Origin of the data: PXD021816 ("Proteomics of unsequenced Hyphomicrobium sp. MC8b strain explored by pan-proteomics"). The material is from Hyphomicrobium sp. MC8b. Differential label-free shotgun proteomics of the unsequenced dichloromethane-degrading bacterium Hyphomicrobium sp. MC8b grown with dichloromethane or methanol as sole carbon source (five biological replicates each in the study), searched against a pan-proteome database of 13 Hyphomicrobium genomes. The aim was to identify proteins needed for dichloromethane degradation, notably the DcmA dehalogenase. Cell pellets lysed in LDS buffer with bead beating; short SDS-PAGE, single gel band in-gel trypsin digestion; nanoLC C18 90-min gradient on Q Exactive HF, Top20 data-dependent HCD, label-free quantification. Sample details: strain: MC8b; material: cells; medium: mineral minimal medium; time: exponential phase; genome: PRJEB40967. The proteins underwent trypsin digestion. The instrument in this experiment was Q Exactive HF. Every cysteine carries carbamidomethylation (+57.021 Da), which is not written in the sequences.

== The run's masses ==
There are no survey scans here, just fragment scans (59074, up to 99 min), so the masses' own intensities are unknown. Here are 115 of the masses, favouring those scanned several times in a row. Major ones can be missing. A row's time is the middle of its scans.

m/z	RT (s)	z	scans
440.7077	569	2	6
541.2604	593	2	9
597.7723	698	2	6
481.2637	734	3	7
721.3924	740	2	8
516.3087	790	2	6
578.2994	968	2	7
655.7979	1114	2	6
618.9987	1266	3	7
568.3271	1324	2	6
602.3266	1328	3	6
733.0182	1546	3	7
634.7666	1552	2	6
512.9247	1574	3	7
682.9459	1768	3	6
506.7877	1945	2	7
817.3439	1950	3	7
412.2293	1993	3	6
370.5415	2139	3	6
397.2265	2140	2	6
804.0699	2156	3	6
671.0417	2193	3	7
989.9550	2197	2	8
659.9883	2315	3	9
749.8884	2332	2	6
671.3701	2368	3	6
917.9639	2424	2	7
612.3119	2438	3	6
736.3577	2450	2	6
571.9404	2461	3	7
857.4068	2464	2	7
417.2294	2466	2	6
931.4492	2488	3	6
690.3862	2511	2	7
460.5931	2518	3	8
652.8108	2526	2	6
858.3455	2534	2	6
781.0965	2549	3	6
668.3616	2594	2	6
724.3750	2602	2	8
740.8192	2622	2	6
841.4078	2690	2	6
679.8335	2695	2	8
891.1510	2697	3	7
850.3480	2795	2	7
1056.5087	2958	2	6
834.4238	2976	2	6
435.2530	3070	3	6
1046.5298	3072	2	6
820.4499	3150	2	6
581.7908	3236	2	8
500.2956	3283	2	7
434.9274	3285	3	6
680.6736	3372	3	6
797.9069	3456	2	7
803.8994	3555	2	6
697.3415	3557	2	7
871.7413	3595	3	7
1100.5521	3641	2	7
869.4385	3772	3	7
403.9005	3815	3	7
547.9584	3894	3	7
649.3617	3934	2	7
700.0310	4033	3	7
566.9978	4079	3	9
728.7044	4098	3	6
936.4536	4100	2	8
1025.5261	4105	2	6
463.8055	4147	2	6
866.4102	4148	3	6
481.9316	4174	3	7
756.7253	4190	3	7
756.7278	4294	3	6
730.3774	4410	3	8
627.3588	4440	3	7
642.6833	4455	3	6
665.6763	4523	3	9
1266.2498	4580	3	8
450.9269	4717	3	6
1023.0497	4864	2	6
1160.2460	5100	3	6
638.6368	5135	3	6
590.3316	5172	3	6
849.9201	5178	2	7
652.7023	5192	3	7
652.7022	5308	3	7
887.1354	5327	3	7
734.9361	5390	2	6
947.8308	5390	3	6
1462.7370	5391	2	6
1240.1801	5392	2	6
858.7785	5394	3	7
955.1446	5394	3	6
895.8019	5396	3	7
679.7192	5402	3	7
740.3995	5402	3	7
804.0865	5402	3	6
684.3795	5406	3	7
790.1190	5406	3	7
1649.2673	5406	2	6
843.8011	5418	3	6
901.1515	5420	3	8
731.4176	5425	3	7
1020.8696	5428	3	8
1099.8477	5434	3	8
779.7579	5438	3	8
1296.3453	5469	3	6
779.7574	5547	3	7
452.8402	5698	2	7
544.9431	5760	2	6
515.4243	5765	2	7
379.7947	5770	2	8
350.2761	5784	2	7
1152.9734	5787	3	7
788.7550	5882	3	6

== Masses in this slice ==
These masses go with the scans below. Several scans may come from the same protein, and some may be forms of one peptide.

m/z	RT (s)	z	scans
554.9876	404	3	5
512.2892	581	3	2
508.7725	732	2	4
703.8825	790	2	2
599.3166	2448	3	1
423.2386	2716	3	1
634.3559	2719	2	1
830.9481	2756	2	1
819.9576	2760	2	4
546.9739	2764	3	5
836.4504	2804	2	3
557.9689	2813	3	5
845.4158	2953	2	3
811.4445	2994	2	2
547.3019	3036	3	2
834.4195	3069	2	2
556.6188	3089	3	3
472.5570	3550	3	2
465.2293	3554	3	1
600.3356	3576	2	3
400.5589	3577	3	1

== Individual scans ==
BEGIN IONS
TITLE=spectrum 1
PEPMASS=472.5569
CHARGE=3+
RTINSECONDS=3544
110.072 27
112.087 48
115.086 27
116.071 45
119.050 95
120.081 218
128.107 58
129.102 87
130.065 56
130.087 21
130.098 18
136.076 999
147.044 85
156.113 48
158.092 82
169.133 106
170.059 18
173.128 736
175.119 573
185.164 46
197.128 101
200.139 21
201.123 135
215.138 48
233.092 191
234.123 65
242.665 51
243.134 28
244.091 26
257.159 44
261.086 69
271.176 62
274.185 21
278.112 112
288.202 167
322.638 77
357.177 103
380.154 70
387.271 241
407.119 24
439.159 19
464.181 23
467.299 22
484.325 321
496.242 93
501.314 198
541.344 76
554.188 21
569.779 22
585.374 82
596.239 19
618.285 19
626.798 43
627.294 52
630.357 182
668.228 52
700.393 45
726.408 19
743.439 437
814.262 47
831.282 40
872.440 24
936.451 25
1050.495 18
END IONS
Best hit: YNFPGDDTPVIR plus a sodium ion in place of a proton (+21.982 Da), site not determined
Estimated confidence: probable, 90%
Peak assignments:
112.087 → immonium R-NH3
120.081 → immonium F
136.076 → immonium Y
158.092 → y1-NH3
169.133 → int. PV-CO
175.119 → y1
197.128 → int. PV
242.665 → y4(2+)
261.086 → b2-NH3
271.176 → y2-NH3
278.112 → b2
288.202 → y2
387.271 → y3
407.119 → int. PGD(+21.98)D
439.159 → int. FPGD(+21.98)
467.299 → y4-NH3
484.325 → y4
496.242 → y9(2+)
569.779 → y10(2+)
585.374 → y5
618.285 → y11-NH3(2+)
626.798 → y11(2+)
627.294 → y11(2+)+i
700.393 → y6
814.262 → b7-NH3
831.282 → b7

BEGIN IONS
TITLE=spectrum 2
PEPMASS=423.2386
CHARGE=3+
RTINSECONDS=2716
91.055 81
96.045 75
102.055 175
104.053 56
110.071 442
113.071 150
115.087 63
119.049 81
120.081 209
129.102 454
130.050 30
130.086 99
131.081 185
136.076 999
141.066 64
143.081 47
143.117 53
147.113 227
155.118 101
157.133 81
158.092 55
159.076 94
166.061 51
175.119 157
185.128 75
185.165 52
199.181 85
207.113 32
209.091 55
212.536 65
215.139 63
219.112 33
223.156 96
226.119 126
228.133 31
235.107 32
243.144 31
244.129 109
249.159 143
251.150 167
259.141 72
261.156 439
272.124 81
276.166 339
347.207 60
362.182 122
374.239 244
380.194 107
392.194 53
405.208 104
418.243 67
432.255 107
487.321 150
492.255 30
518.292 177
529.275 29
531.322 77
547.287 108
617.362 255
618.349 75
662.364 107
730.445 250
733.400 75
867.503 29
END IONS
Best hit: KFAAEAYILNK
Estimated confidence: secure, 99%
Peak assignments:
102.055 → immonium E
120.081 → immonium F
129.102 → y1-H2O
130.086 → y1-NH3
131.081 → y2(2+)
136.076 → immonium Y
147.113 → y1
243.144 → y2-H2O
244.129 → y2-NH3
259.141 → b2-NH3
261.156 → y2
272.124 → int. AAE
347.207 → b3
374.239 → y3
418.243 → b4
487.321 → y4
529.275 → b5-H2O
547.287 → b5

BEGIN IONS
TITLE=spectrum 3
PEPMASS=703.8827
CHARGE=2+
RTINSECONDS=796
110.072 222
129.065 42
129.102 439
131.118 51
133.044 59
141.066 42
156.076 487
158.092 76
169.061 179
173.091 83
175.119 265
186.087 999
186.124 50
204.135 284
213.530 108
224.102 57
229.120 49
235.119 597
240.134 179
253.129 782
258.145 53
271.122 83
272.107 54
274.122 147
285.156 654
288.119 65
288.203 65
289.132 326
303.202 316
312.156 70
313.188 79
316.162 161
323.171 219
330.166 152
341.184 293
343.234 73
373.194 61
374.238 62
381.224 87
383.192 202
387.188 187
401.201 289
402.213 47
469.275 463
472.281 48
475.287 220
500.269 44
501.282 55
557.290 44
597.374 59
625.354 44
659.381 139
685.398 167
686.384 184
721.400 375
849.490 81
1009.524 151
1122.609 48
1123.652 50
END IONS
Best hit: GQVLCKPGSVKPH
Estimated confidence: secure, 99%
Peak assignments:
110.072 → immonium H
133.044 → immonium C(cam)
156.076 → y1
158.092 → a2
169.061 → b2-NH3
186.087 → b2
235.119 → y2-H2O
253.129 → y2
285.156 → b3
341.184 → int. PGSV
381.224 → y3
469.275 → int. PGSVK
501.282 → int. VLCK
721.400 → y7
849.490 → y8
1009.524 → y9
1122.609 → y10

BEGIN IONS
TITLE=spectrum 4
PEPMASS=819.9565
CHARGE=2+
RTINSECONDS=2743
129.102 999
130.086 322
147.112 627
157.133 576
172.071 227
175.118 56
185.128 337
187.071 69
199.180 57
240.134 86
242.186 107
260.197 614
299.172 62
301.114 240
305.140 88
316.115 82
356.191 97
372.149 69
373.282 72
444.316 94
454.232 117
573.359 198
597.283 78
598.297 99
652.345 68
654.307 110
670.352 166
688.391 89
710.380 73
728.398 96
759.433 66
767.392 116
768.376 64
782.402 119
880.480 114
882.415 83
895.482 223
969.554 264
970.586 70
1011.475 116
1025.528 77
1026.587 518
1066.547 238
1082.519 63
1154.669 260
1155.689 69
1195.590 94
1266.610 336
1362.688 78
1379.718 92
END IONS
Best hit: ALNGEKGPLADEAIIK
Estimated confidence: secure, 99%
Peak assignments:
129.102 → y1-H2O
130.086 → y1-NH3
147.112 → y1
157.133 → a2
172.071 → int. NG
185.128 → b2
187.071 → int. GE
242.186 → y2-H2O
260.197 → y2
299.172 → b3
301.114 → int. NGE
316.115 → int. ADE
356.191 → b4
373.282 → y3
444.316 → y4
573.359 → y5
597.283 → int. PLADEA
598.297 → b12(2+)
652.345 → b7-H2O
670.352 → b7
688.391 → y6
759.433 → y7
767.392 → b8
880.480 → b9
969.554 → y9
1026.587 → y10
1066.547 → b11
1154.669 → y11
1195.590 → b12
1266.610 → b13
1362.688 → b14-NH3
1379.718 → b14

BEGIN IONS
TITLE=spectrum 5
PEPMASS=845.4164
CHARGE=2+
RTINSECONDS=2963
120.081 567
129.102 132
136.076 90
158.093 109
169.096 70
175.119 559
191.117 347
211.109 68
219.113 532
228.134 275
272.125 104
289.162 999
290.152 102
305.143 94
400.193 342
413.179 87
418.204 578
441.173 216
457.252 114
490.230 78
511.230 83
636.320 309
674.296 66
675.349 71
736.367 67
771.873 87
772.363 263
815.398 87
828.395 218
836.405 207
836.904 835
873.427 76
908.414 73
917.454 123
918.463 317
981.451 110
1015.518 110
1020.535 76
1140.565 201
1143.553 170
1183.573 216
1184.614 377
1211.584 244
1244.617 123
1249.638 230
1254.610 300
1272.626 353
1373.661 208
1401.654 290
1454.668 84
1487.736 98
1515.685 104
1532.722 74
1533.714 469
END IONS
Best hit: FAAEAYILNKEEGGR + a sodium ion in place of a proton (+21.982 Da) (site open)
Estimated confidence: probable, 90%
Peak assignments:
120.081 → immonium F
136.076 → immonium Y
158.093 → y1-NH3
175.119 → y1
191.117 → a2
219.113 → b2
228.134 → int. LN
289.162 → y3
290.152 → b3
400.193 → y4-H2O
413.179 → a4
418.204 → y4
441.173 → b4
675.349 → y6
736.367 → y13(2+)
771.873 → y14(2+)
772.363 → y7-NH3
836.405 → precursor-H2O(2+)
836.904 → precursor-NH3(2+)
1244.617 → a11
1249.638 → y11
1254.610 → b11-H2O
1272.626 → b11
1373.661 → a12
1401.654 → b12
1454.668 → y13-NH3
1515.685 → b14

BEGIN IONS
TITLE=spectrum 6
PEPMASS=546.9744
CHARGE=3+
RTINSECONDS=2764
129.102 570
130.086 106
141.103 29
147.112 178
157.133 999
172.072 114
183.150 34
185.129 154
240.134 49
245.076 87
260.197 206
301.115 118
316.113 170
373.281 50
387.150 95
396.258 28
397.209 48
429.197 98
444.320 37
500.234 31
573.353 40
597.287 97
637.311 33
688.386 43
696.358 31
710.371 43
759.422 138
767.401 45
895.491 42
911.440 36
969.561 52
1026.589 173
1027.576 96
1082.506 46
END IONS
Same neutral mass as scan 4, in a different charge state and at about the same time. The peaks in common include scan 4's y2, y3, y4, y5, y6, y7, y9 and y10.
Best hit: ALNGEKGPLADEAIIK
Estimated confidence: secure, 99%
Peak assignments:
129.102 → y1-H2O
130.086 → y1-NH3
147.112 → y1
157.133 → a2
172.072 → int. NG
185.129 → b2
245.076 → int. DE
260.197 → y2
301.115 → int. NGE
316.113 → int. ADE
373.281 → y3
387.150 → int. ADEA
396.258 → int. KGPL
397.209 → int. PLAD
429.197 → int. LADE
444.320 → y4
573.353 → y5
597.287 → int. PLADEA
688.386 → y6
759.422 → y7
767.401 → b8
969.561 → y9
1026.589 → y10

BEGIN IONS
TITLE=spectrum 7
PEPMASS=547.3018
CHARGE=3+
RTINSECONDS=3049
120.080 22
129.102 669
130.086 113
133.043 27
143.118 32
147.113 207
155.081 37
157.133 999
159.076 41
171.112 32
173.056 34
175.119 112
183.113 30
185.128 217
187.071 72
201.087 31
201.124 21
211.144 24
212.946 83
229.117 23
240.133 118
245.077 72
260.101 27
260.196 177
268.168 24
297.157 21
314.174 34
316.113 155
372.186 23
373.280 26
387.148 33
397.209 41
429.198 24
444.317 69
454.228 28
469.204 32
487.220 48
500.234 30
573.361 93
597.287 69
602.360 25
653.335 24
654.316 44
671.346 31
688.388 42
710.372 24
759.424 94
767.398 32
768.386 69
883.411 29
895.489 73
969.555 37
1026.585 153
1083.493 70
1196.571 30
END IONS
Against scan 6, the neutral mass is about 0.98 Da heavier. Shared peaks include scan 6's y2, y3, y4, y5, y6, y7, y9 and y10. Shifted by that mass: that scan's b8 to 768.386.
Best hit: ALN(+0.98)GEKGPLADEAIIK
Estimated confidence: probable, 90%
Peak assignments:
129.102 → y1-H2O
130.086 → y1-NH3
147.113 → y1
155.081 → int. GP
157.133 → a2
159.076 → int. GE-CO
173.056 → int. N(+0.98)G
185.128 → b2
187.071 → int. GE
201.087 → int. EA
201.124 → int. LN(+0.98)-CO
211.144 → int. PL
229.117 → int. LN(+0.98)
245.077 → int. DE
260.196 → y2
314.174 → int. EAI
316.113 → int. ADE
372.186 → int. GEKG
373.280 → y3
387.148 → int. ADEA
397.209 → int. PLAD
429.198 → int. LADE
444.317 → y4
573.361 → y5
597.287 → b6-NH3
654.316 → b7-NH3
688.388 → y6
759.424 → y7
768.386 → b8
969.555 → y9
1026.585 → y10
1196.571 → b12

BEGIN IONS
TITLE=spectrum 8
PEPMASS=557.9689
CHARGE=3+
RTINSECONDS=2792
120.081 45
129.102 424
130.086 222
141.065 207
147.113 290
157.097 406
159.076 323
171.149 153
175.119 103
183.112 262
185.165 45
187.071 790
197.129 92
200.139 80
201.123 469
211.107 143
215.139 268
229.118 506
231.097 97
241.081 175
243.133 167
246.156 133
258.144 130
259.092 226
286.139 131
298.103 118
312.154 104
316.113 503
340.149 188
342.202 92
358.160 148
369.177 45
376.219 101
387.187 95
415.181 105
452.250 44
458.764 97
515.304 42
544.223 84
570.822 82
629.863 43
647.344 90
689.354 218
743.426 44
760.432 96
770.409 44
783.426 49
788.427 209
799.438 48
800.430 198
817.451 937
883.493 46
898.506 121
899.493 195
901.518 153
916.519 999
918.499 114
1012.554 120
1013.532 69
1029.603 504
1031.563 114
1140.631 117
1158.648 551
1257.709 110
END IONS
Best hit: VGEEVEIVGLRDTQK
Estimated confidence: uncertain, 50%
Other possibilities: VGEEVEIVGIRDTQK (uncertain, 50%)
Peak assignments, assuming the first:
129.102 → a2
130.086 → y1-NH3
147.113 → y1
157.097 → b2
159.076 → int. GE-CO
187.071 → int. GE
201.123 → int. EV-CO
211.107 → int. EV-H2O
215.139 → int. EI-CO
229.118 → int. EV
231.097 → int. EE-CO
241.081 → int. EE-H2O
243.133 → int. EI
258.144 → a3
259.092 → int. EE
286.139 → b3
298.103 → int. GEE-H2O
316.113 → int. GEE
340.149 → int. EEV-H2O
342.202 → int. VEI
358.160 → int. EEV
376.219 → y3
387.187 → a4
415.181 → b4
458.764 → y8(2+)
515.304 → y9(2+)
570.822 → y10-H2O(2+)
647.344 → y5
760.432 → y6
799.438 → y7-H2O
800.430 → y7-NH3
817.451 → y7
898.506 → y8-H2O
899.493 → y8-NH3
916.519 → y8
1029.603 → y9
1140.631 → y10-H2O
1158.648 → y10
1257.709 → y11

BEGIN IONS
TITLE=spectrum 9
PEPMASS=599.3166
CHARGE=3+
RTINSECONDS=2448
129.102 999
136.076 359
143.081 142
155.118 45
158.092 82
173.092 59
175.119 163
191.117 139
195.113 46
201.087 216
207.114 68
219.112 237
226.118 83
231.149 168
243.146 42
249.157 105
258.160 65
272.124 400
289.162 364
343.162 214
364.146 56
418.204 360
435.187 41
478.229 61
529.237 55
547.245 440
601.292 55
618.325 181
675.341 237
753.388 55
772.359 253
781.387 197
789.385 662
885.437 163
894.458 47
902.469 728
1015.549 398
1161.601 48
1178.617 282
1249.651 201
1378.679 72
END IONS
Compared with scan 2, this peptide measures about 528.23 Da heavier. Shifted by that mass: scan 2's y1 to 675.341 (y6 here), y2 to 789.385 (y7 here), y3 to 902.469 (y8 here), y4 to 1015.549 (y9 here).
Best hit: KFAAEAYILNKEEGGR
Estimated confidence: secure, 99%
Peak assignments:
136.076 → immonium Y
143.081 → int. AA
158.092 → y1-NH3
173.092 → int. AE-CO
175.119 → y1
191.117 → int. FA-CO
201.087 → int. AE
219.112 → int. FA
243.146 → int. NK
258.160 → b2-H2O
272.124 → int. AAE
289.162 → y3
343.162 → int. AAEA
418.204 → y4
435.187 → int. AEAY
529.237 → y5-H2O
547.245 → y5
601.292 → b6-NH3
618.325 → b6
675.341 → y6
753.388 → a7
772.359 → y7-NH3
781.387 → b7
789.385 → y7
885.437 → y8-NH3
902.469 → y8
1015.549 → y9
1178.617 → y10
1249.651 → y11

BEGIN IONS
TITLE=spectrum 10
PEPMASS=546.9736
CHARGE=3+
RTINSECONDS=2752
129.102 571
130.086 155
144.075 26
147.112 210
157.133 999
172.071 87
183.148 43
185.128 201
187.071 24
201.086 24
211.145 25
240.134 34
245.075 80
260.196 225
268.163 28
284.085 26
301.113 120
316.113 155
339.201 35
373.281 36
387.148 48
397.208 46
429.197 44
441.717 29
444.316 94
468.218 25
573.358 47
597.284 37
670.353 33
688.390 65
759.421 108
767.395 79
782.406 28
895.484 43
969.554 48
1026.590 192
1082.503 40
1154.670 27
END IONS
Same neutral mass as scan 4, at another charge and at about the same time. Recurring here: that scan's y3, y4, y5, y6, y7, y9, y10 and y11.
Best hit: ALNGEKGPLADEAIIK
Estimated confidence: secure, 99%
Peak assignments:
129.102 → y1-H2O
130.086 → y1-NH3
144.075 → int. NG-CO
147.112 → y1
157.133 → a2
172.071 → int. NG
183.148 → int. PL-CO
185.128 → b2
187.071 → int. GE
201.086 → int. EA
211.145 → int. PL
245.075 → int. DE
260.196 → y2
268.163 → int. GPL
301.113 → int. NGE
316.113 → int. ADE
339.201 → int. GPLA
373.281 → y3
387.148 → int. ADEA
397.208 → int. PLAD
429.197 → int. LADE
444.316 → y4
573.358 → y5
597.284 → int. PLADEA
670.353 → b7
688.390 → y6
759.421 → y7
767.395 → b8
969.554 → y9
1026.590 → y10
1154.670 → y11

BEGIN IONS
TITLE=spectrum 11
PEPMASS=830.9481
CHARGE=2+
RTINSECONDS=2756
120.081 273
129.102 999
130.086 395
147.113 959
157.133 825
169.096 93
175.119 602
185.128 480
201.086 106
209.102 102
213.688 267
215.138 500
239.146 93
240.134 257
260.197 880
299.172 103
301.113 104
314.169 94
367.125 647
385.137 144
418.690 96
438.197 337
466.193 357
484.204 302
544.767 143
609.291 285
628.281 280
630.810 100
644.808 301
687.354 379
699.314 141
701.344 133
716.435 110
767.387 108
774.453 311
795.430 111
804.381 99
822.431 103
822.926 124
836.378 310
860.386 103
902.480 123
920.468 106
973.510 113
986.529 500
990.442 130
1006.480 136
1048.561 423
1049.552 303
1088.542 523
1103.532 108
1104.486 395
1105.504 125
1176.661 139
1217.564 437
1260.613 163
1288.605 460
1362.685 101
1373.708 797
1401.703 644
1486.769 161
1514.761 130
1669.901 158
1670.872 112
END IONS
Best hit: unassigned

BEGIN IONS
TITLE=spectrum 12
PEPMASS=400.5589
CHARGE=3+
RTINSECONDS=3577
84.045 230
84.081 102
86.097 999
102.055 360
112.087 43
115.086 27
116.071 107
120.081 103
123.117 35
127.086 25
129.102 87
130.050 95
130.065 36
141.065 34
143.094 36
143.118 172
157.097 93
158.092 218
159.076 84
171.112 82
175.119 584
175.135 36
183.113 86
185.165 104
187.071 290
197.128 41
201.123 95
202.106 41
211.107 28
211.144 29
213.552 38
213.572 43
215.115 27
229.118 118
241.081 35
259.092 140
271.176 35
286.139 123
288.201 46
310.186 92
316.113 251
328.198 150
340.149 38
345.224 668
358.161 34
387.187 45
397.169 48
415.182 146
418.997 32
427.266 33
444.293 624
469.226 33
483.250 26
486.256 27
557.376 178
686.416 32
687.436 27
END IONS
Best hit: VGEEVEIVGLR
Estimated confidence: uncertain, 50%
Other possibilities: VGEEVEIVGIR (uncertain, 50%)
Peak assignments, assuming the first:
84.045 → immonium E-H2O
86.097 → immonium L/I
102.055 → immonium E
112.087 → immonium R-NH3
129.102 → a2
143.118 → int. GL-CO
157.097 → b2
158.092 → y1-NH3
159.076 → int. GE-CO
171.112 → int. GL
175.119 → y1
187.071 → int. GE
201.123 → int. EV-CO
211.107 → int. EV-H2O
229.118 → int. EV
241.081 → int. EE-H2O
259.092 → int. EE
271.176 → y2-NH3
286.139 → b3
288.201 → y2
316.113 → int. GEE
328.198 → y3-NH3
340.149 → int. EEV-H2O
345.224 → y3
358.161 → int. EEV
387.187 → a4
397.169 → b4-H2O
415.182 → b4
427.266 → y4-NH3
444.293 → y4
557.376 → y5
686.416 → y6

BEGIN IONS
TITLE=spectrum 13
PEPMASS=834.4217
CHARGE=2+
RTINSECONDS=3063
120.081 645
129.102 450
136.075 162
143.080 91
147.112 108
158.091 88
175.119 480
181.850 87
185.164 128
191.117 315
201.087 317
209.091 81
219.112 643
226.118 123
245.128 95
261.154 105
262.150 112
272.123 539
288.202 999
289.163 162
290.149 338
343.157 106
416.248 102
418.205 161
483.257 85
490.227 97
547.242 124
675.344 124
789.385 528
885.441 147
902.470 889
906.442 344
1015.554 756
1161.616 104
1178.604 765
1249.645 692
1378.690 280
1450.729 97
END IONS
Against scan 5, the neutral mass is about 21.99 Da lighter. The peaks in common include scan 5's b2, b3, y1, y3, y4, y6 and y11.
Best hit: FAAEAYILNKEEGGR
Estimated confidence: secure, 99%
Peak assignments:
120.081 → immonium F
136.075 → immonium Y
143.080 → int. AA
158.091 → y1-NH3
175.119 → y1
191.117 → a2
201.087 → int. AE
219.112 → b2
262.150 → a3
272.123 → int. AAE
289.163 → y3
290.149 → b3
418.205 → y4
490.227 → b5
547.242 → y5
675.344 → y6
789.385 → y7
885.441 → y8-NH3
902.470 → y8
1015.554 → y9
1178.604 → y10
1249.645 → y11
1378.690 → y12

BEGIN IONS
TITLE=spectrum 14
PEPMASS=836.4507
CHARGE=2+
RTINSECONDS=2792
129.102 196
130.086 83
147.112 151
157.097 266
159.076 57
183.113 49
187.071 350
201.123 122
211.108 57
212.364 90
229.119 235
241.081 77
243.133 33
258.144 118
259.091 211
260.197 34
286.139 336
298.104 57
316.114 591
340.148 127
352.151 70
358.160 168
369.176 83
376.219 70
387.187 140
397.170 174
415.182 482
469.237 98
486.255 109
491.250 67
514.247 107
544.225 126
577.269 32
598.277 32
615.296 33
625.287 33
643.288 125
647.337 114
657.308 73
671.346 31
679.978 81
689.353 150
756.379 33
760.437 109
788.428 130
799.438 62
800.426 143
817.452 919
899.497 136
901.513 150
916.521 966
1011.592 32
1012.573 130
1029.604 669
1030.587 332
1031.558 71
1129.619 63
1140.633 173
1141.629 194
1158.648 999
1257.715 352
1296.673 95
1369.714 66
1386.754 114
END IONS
Best hit: VGEEVEIVGLRDTQK
Estimated confidence: uncertain, 50%
Other possibilities: VGEEVEIVGIRDTQK (uncertain, 50%)
Peak assignments, assuming the first:
129.102 → a2
130.086 → y1-NH3
147.112 → y1
157.097 → b2
159.076 → int. GE-CO
187.071 → int. GE
201.123 → int. EV-CO
211.108 → int. EV-H2O
229.119 → int. EV
241.081 → int. EE-H2O
243.133 → int. EI
258.144 → a3
259.091 → int. EE
286.139 → b3
298.104 → int. GEE-H2O
316.114 → int. GEE
340.148 → int. EEV-H2O
358.160 → int. EEV
376.219 → y3
387.187 → a4
397.170 → b4-H2O
415.182 → b4
486.255 → a5
491.250 → y4
514.247 → b5
615.296 → a6
625.287 → b6-H2O
643.288 → b6
647.337 → y5
756.379 → b7
760.437 → y6
799.438 → y7-H2O
800.426 → y7-NH3
817.452 → y7
899.497 → y8-NH3
916.521 → y8
1011.592 → y9-H2O
1012.573 → y9-NH3
1029.604 → y9
1140.633 → y10-H2O
1141.629 → y10-NH3
1158.648 → y10
1257.715 → y11
1296.673 → b12
1369.714 → y12-NH3
1386.754 → y12

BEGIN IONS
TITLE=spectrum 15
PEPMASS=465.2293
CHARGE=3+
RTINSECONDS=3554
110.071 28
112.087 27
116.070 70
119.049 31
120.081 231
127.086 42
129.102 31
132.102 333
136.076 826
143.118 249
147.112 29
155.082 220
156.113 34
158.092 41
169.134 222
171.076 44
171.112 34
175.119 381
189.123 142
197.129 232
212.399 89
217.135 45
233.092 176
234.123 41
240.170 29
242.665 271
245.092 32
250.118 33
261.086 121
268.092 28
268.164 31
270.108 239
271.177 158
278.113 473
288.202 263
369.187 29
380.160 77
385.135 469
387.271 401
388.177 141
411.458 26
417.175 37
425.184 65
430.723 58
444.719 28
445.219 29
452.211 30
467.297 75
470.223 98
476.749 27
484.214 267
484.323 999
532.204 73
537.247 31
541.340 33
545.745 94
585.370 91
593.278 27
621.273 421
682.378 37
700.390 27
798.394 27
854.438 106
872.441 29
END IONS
Compared with scan 1, the neutral mass is about 21.98 Da lighter. The peaks in common include that scan's b2, y1, y2, y3, y4, y4(2+), y5 and y6.
Best hit: YNFPGDDTPVIR
Estimated confidence: secure, 99%
Peak assignments:
112.087 → immonium R-NH3
120.081 → immonium F
127.086 → int. PG-CO
136.076 → immonium Y
155.082 → int. PG
158.092 → y1-NH3
169.134 → int. PV-CO
175.119 → y1
197.129 → int. PV
242.665 → y4(2+)
250.118 → a2
261.086 → b2-NH3
270.108 → int. PGD
271.177 → y2-NH3
278.113 → b2
288.202 → y2
385.135 → int. PGDD
387.271 → y3
417.175 → int. FPGD
425.184 → b3
467.297 → y4-NH3
484.323 → y4
585.370 → y5
700.390 → y6
798.394 → y7-NH3
854.438 → y8-H2O
872.441 → y8

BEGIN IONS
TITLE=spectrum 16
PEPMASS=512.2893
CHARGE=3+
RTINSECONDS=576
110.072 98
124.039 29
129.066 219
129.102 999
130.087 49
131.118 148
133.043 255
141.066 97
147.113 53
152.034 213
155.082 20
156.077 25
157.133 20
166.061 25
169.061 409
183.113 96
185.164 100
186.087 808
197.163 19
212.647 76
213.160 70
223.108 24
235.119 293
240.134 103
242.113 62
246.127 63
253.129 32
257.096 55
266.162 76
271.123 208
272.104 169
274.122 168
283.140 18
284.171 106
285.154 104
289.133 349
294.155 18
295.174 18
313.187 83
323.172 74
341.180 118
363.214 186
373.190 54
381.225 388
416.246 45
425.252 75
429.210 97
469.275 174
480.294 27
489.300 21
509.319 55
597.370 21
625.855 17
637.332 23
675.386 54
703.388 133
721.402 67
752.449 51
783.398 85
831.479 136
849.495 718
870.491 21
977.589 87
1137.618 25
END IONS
Against scan 3, this peptide measures about 128.10 Da heavier. Recurring here: scan 3's b2 and b3. Moved by the same mass: that scan's y1 to 284.171 (y2 here), y2 to 381.225 (y3 here), y3 to 509.319 (y4 here), y7 to 849.495 (y8 here), y8 to 977.589 (y9 here).
Best hit: GQVLCKPGSVKPHK
Estimated confidence: secure, 99%
Peak assignments:
110.072 → immonium H
129.102 → y1-H2O
130.087 → y1-NH3
133.043 → immonium C(cam)
147.113 → y1
169.061 → b2-NH3
186.087 → b2
242.113 → int. PGS
266.162 → y2-H2O
284.171 → y2
285.154 → b3
341.180 → int. PGSV
363.214 → y3-H2O
373.190 → int. VLC
381.225 → y3
416.246 → y8-H2O(2+)
425.252 → y8(2+)
469.275 → int. PGSVK
480.294 → y9-H2O(2+)
489.300 → y9(2+)
509.319 → y4
625.855 → y11(2+)
675.386 → y12(2+)
752.449 → y7
831.479 → y8-H2O
849.495 → y8
977.589 → y9
1137.618 → y10

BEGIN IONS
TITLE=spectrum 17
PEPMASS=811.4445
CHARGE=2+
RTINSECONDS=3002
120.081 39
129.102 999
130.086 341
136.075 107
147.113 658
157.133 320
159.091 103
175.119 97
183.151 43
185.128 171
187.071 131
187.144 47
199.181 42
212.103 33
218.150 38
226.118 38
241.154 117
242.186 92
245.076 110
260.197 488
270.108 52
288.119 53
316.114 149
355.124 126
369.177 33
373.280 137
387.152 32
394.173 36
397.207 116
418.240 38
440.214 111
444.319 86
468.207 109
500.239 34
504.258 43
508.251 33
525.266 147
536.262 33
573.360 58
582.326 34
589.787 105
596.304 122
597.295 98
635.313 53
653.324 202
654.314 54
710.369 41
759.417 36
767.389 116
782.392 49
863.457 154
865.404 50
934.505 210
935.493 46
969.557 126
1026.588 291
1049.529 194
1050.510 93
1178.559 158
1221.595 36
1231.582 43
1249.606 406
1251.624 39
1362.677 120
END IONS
Compared with scan 4, this peptide measures about 17.02 Da lighter. Recurring here: that scan's y1, y2, y3, y4, y5, y7, y9 and y10. Shifted by that mass, divided by the ion's charge: scan 4's b7 to 653.324, b9 to 863.457, b11 to 1049.529, b12 to 1178.559, b12(2+) to 589.787.
Best hit: ALN(-17.03)GEKGPLADEAIIK
Estimated confidence: favoured, 70%
Peak assignments:
129.102 → y1-H2O
130.086 → y1-NH3
147.113 → y1
157.133 → a2
185.128 → b2
187.071 → int. GE
242.186 → y2-H2O
245.076 → int. DE
260.197 → y2
316.114 → int. ADE
373.280 → y3
387.152 → int. ADEA
397.207 → int. PLAD
440.214 → a5
444.319 → y4
468.207 → b5
525.266 → b11(2+)
573.360 → y5
589.787 → b12(2+)
596.304 → b6
635.313 → b7-H2O
653.324 → b7
710.369 → y14-H2O(2+)
759.417 → y7
863.457 → b9
934.505 → b10
969.557 → y9
1026.588 → y10
1049.529 → b11
1178.559 → b12
1231.582 → b13-H2O
1249.606 → b13
1362.677 → b14

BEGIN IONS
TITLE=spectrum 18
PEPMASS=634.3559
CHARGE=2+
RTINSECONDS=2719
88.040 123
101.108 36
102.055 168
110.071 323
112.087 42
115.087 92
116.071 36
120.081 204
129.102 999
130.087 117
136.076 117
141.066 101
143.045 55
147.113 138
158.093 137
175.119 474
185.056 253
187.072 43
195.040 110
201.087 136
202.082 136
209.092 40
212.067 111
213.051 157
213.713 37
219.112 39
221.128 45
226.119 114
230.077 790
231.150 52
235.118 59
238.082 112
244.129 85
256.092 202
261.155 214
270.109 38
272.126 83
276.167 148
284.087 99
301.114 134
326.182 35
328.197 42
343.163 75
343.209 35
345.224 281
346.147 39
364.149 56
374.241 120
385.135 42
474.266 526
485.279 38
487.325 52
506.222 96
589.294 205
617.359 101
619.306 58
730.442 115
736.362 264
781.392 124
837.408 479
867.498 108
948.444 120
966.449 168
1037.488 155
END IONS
The same neutral mass as scan 2, at another charge and at about the same time. Shared peaks include that scan's y1, y2, y3 and y4.
Best hit: KFAAEAYILNK
Estimated confidence: probable, 90%
Peak assignments:
101.108 → a1
102.055 → immonium E
120.081 → immonium F
129.102 → y1-H2O
130.087 → y1-NH3
136.076 → immonium Y
147.113 → y1
244.129 → y2-NH3
261.155 → y2
276.167 → b2
374.241 → y3
487.325 → y4
781.392 → b7

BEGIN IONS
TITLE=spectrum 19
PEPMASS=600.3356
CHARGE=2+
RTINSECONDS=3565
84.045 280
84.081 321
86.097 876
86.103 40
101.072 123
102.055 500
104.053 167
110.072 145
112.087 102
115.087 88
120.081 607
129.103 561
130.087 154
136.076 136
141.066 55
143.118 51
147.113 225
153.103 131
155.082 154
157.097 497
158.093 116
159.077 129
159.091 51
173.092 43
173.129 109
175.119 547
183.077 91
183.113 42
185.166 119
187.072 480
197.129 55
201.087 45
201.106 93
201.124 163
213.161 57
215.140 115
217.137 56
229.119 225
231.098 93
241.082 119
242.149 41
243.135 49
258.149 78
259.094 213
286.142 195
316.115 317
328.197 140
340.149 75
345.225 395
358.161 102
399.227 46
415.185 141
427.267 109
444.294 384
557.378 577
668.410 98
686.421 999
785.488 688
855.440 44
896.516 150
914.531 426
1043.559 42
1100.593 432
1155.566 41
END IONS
Best hit: VGEEVEIVGLR
Estimated confidence: uncertain, 50%
Other possibilities: VGEEVEIVGIR (uncertain, 50%)
Peak assignments, assuming the first:
84.045 → immonium E-H2O
86.097 → immonium L/I
102.055 → immonium E
112.087 → immonium R-NH3
129.103 → a2
157.097 → b2
158.093 → y1-NH3
159.077 → int. GE-CO
175.119 → y1
185.166 → int. IV-CO
187.072 → int. GE
201.124 → int. EV-CO
213.161 → int. IV
215.140 → int. EI-CO
229.119 → int. EV
231.098 → int. EE-CO
241.082 → int. EE-H2O
243.135 → int. EI
259.094 → int. EE
286.142 → b3
316.115 → int. GEE
328.197 → y3-NH3
340.149 → int. EEV-H2O
345.225 → y3
358.161 → int. EEV
399.227 → int. EIVG
415.185 → b4
427.267 → y4-NH3
444.294 → y4
557.378 → y5
668.410 → y6-H2O
686.421 → y6
785.488 → y7
855.440 → b8
896.516 → y8-H2O
914.531 → y8
1100.593 → y10

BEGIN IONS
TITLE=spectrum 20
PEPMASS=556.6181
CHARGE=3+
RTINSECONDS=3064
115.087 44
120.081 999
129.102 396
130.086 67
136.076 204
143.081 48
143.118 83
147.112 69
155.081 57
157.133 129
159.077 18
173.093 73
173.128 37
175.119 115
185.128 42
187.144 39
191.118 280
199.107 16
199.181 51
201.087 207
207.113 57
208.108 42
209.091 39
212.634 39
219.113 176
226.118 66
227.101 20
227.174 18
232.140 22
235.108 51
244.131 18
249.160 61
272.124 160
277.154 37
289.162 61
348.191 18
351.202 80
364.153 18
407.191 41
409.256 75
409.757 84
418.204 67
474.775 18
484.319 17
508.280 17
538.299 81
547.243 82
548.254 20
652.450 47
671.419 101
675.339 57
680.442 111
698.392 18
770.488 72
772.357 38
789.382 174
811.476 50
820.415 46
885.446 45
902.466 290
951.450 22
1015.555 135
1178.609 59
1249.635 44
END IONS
Same neutral mass as scan 13, at another charge and at about the same time. Recurring here: that scan's y4, y5, y6, y7, y8, y9, y10 and y11.
Best hit: FAAEAYILNKEEGGR
Estimated confidence: secure, 99%
Peak assignments:
115.087 → int. AA-CO
120.081 → immonium F
136.076 → immonium Y
143.081 → int. AA
173.093 → int. AE-CO
175.119 → y1
191.118 → a2
199.181 → int. IL-CO
201.087 → int. AE
207.113 → int. AY-CO
219.113 → b2
227.174 → int. IL
232.140 → y2
235.108 → int. AY
249.160 → int. YI-CO
272.124 → int. AAE
277.154 → int. YI
289.162 → y3
348.191 → int. AYI
364.153 → int. EAY
418.204 → y4
508.280 → y9(2+)
547.243 → y5
675.339 → y6
772.357 → y7-NH3
789.382 → y7
885.446 → y8-NH3
902.466 → y8
1015.555 → y9
1178.609 → y10
1249.635 → y11

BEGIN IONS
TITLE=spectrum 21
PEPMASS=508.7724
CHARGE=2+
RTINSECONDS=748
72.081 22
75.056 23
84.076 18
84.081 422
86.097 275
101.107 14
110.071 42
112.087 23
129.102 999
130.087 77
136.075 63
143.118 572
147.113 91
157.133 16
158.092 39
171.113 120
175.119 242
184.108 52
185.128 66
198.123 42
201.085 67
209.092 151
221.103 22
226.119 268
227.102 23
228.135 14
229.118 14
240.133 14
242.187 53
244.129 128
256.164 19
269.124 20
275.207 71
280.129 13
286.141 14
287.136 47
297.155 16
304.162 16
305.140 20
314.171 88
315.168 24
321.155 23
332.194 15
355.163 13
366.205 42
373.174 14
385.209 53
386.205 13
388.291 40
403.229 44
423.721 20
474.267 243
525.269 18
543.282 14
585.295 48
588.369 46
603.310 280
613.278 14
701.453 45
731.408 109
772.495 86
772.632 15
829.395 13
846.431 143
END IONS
Best hit: GIDKEAVER
Estimated confidence: secure, 99%
Peak assignments:
72.081 → immonium V
84.081 → immonium K-NH3
86.097 → immonium L/I
101.107 → immonium K
112.087 → immonium R-NH3
143.118 → a2
158.092 → y1-NH3
171.113 → b2
175.119 → y1
201.085 → int. EA
229.118 → int. ID
286.141 → b3
287.136 → y2-NH3
304.162 → y2
355.163 → int. DKE-H2O
366.205 → y6(2+)
373.174 → int. DKE
386.205 → y3-NH3
403.229 → y3
423.721 → y7(2+)
474.267 → y4
525.269 → b5-H2O
543.282 → b5
585.295 → y5-H2O
603.310 → y5
731.408 → y6
846.431 → y7
Probably co-isolated: DKALAELKK/2 at m/z 508.31, with y1 147.113, b2 244.129, y2 275.207, b3 315.168, y3 388.291, y5 588.369, y6 701.453, y7 772.495

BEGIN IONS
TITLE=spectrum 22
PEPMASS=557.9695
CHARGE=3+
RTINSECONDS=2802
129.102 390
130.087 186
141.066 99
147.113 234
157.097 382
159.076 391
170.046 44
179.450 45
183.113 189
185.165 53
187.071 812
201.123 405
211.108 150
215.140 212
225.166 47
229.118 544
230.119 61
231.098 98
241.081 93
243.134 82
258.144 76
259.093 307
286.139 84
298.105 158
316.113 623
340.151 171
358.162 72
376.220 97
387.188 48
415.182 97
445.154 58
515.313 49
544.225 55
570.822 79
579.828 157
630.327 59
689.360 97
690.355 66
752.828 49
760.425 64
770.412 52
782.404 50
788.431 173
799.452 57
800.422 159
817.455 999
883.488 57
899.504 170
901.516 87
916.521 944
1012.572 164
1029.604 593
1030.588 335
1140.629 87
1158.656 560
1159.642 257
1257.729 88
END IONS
Best hit: VGEEVEIVGLRDTQK
Estimated confidence: uncertain, 50%
Other possibilities: VGEEVEIVGIRDTQK (uncertain, 50%)
Peak assignments, assuming the first:
129.102 → a2
130.087 → y1-NH3
147.113 → y1
157.097 → b2
159.076 → int. GE-CO
187.071 → int. GE
201.123 → int. EV-CO
211.108 → int. EV-H2O
215.140 → int. EI-CO
229.118 → int. EV
231.098 → int. EE-CO
241.081 → int. EE-H2O
243.134 → int. EI
258.144 → a3
259.093 → int. EE
286.139 → b3
298.105 → int. GEE-H2O
316.113 → int. GEE
340.151 → int. EEV-H2O
358.162 → int. EEV
376.220 → y3
387.188 → a4
415.182 → b4
515.313 → y9(2+)
570.822 → y10-H2O(2+)
579.828 → y10(2+)
630.327 → y5-NH3
690.355 → b13-H2O(2+)
760.425 → y6
799.452 → y7-H2O
800.422 → y7-NH3
817.455 → y7
899.504 → y8-NH3
916.521 → y8
1012.572 → y9-NH3
1029.604 → y9
1140.629 → y10-H2O
1158.656 → y10
1257.729 → y11

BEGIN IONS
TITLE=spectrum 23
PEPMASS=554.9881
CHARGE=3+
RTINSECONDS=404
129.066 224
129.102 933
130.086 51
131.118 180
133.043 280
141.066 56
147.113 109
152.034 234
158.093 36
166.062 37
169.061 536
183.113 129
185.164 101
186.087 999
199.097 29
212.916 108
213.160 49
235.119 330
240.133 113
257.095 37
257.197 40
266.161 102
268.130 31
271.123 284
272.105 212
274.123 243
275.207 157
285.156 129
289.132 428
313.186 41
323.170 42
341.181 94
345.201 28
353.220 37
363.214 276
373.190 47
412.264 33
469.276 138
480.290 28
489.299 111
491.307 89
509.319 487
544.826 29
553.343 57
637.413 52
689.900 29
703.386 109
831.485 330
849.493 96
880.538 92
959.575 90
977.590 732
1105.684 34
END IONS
Against scan 16, this peptide measures about 128.10 Da heavier. Shared peaks include scan 16's b2, b3 and y1. Shifted by that mass: scan 16's y2 to 412.264 (y3 here), y3 to 509.319 (y4 here), y4 to 637.413 (y5 here), y7 to 880.538 (y8 here), y8 to 977.590 (y9 here).
Best hit: GQVLCKPGSVKPHKK
Estimated confidence: secure, 99%
Peak assignments:
129.102 → y1-H2O
130.086 → y1-NH3
133.043 → immonium C(cam)
147.113 → y1
158.093 → a2
169.061 → b2-NH3
185.164 → int. VL-CO
186.087 → b2
213.160 → int. VL
235.119 → int. PH
257.197 → y2-H2O
266.161 → int. HK
268.130 → b3-NH3
274.123 → int. LC
275.207 → y2
285.156 → b3
289.132 → int. CK
341.181 → int. PGSV
363.214 → int. KPH
373.190 → int. VLC
412.264 → y3
469.276 → int. PGSVK
480.290 → y9-H2O(2+)
489.299 → y9(2+)
491.307 → y4-H2O
509.319 → y4
544.826 → y10-NH3(2+)
553.343 → y10(2+)
637.413 → y5
689.900 → y12(2+)
880.538 → y8
959.575 → y9-H2O
977.590 → y9
1105.684 → y10

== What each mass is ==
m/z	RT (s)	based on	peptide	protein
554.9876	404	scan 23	GQVLCKPGSVKPHKK	tuf
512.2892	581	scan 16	GQVLCKPGSVKPHK	tuf
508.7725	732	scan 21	GIDKEAVER	tuf
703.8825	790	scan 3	GQVLCKPGSVKPH	tuf
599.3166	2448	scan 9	KFAAEAYILNKEEGGR	tuf
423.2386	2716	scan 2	KFAAEAYILNK	tuf
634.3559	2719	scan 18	KFAAEAYILNK	tuf
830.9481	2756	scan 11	unknown	-
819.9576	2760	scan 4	ALNGEKGPLADEAIIK	tuf
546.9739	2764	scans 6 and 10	ALNGEKGPLADEAIIK	tuf
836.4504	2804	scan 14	VGEEVEIVGLRDTQK (I or L uncertain)	tuf
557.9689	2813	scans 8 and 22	VGEEVEIVGLRDTQK (I or L uncertain)	tuf
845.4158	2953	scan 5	FAAEAYILNKEEGGR with a sodium ion in place of a proton (+21.982 Da); the site is not settled	tuf
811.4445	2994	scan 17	ALN(-17.03)GEKGPLADEAIIK (uncertain)	tuf, if the peptide is right
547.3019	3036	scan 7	ALN(+0.98)GEKGPLADEAIIK	tuf
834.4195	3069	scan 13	FAAEAYILNKEEGGR	tuf
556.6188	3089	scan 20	FAAEAYILNKEEGGR	tuf
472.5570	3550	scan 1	YNFPGDDTPVIR with a sodium ion in place of a proton (+21.982 Da); the site is not settled	tuf
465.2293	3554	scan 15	YNFPGDDTPVIR	tuf
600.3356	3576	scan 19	VGEEVEIVGLR (I or L uncertain)	tuf
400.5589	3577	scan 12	VGEEVEIVGLR (I or L uncertain)	tuf

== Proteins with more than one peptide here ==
- Scans 1, 2, 3, 4, 5, 6, 7, 8, 9, 10, 12, 13, 14, 15, 16, 18, 19, 20, 21, 22 and 23: 11 peptides of Elongation factor Tu (tuf, A0A1I7ND00, Hyphomicrobium facile). These scans cover residues 167-178, 184-199, 247-261 and 289-327 of its 402 residues. Scan 17 may belong here too.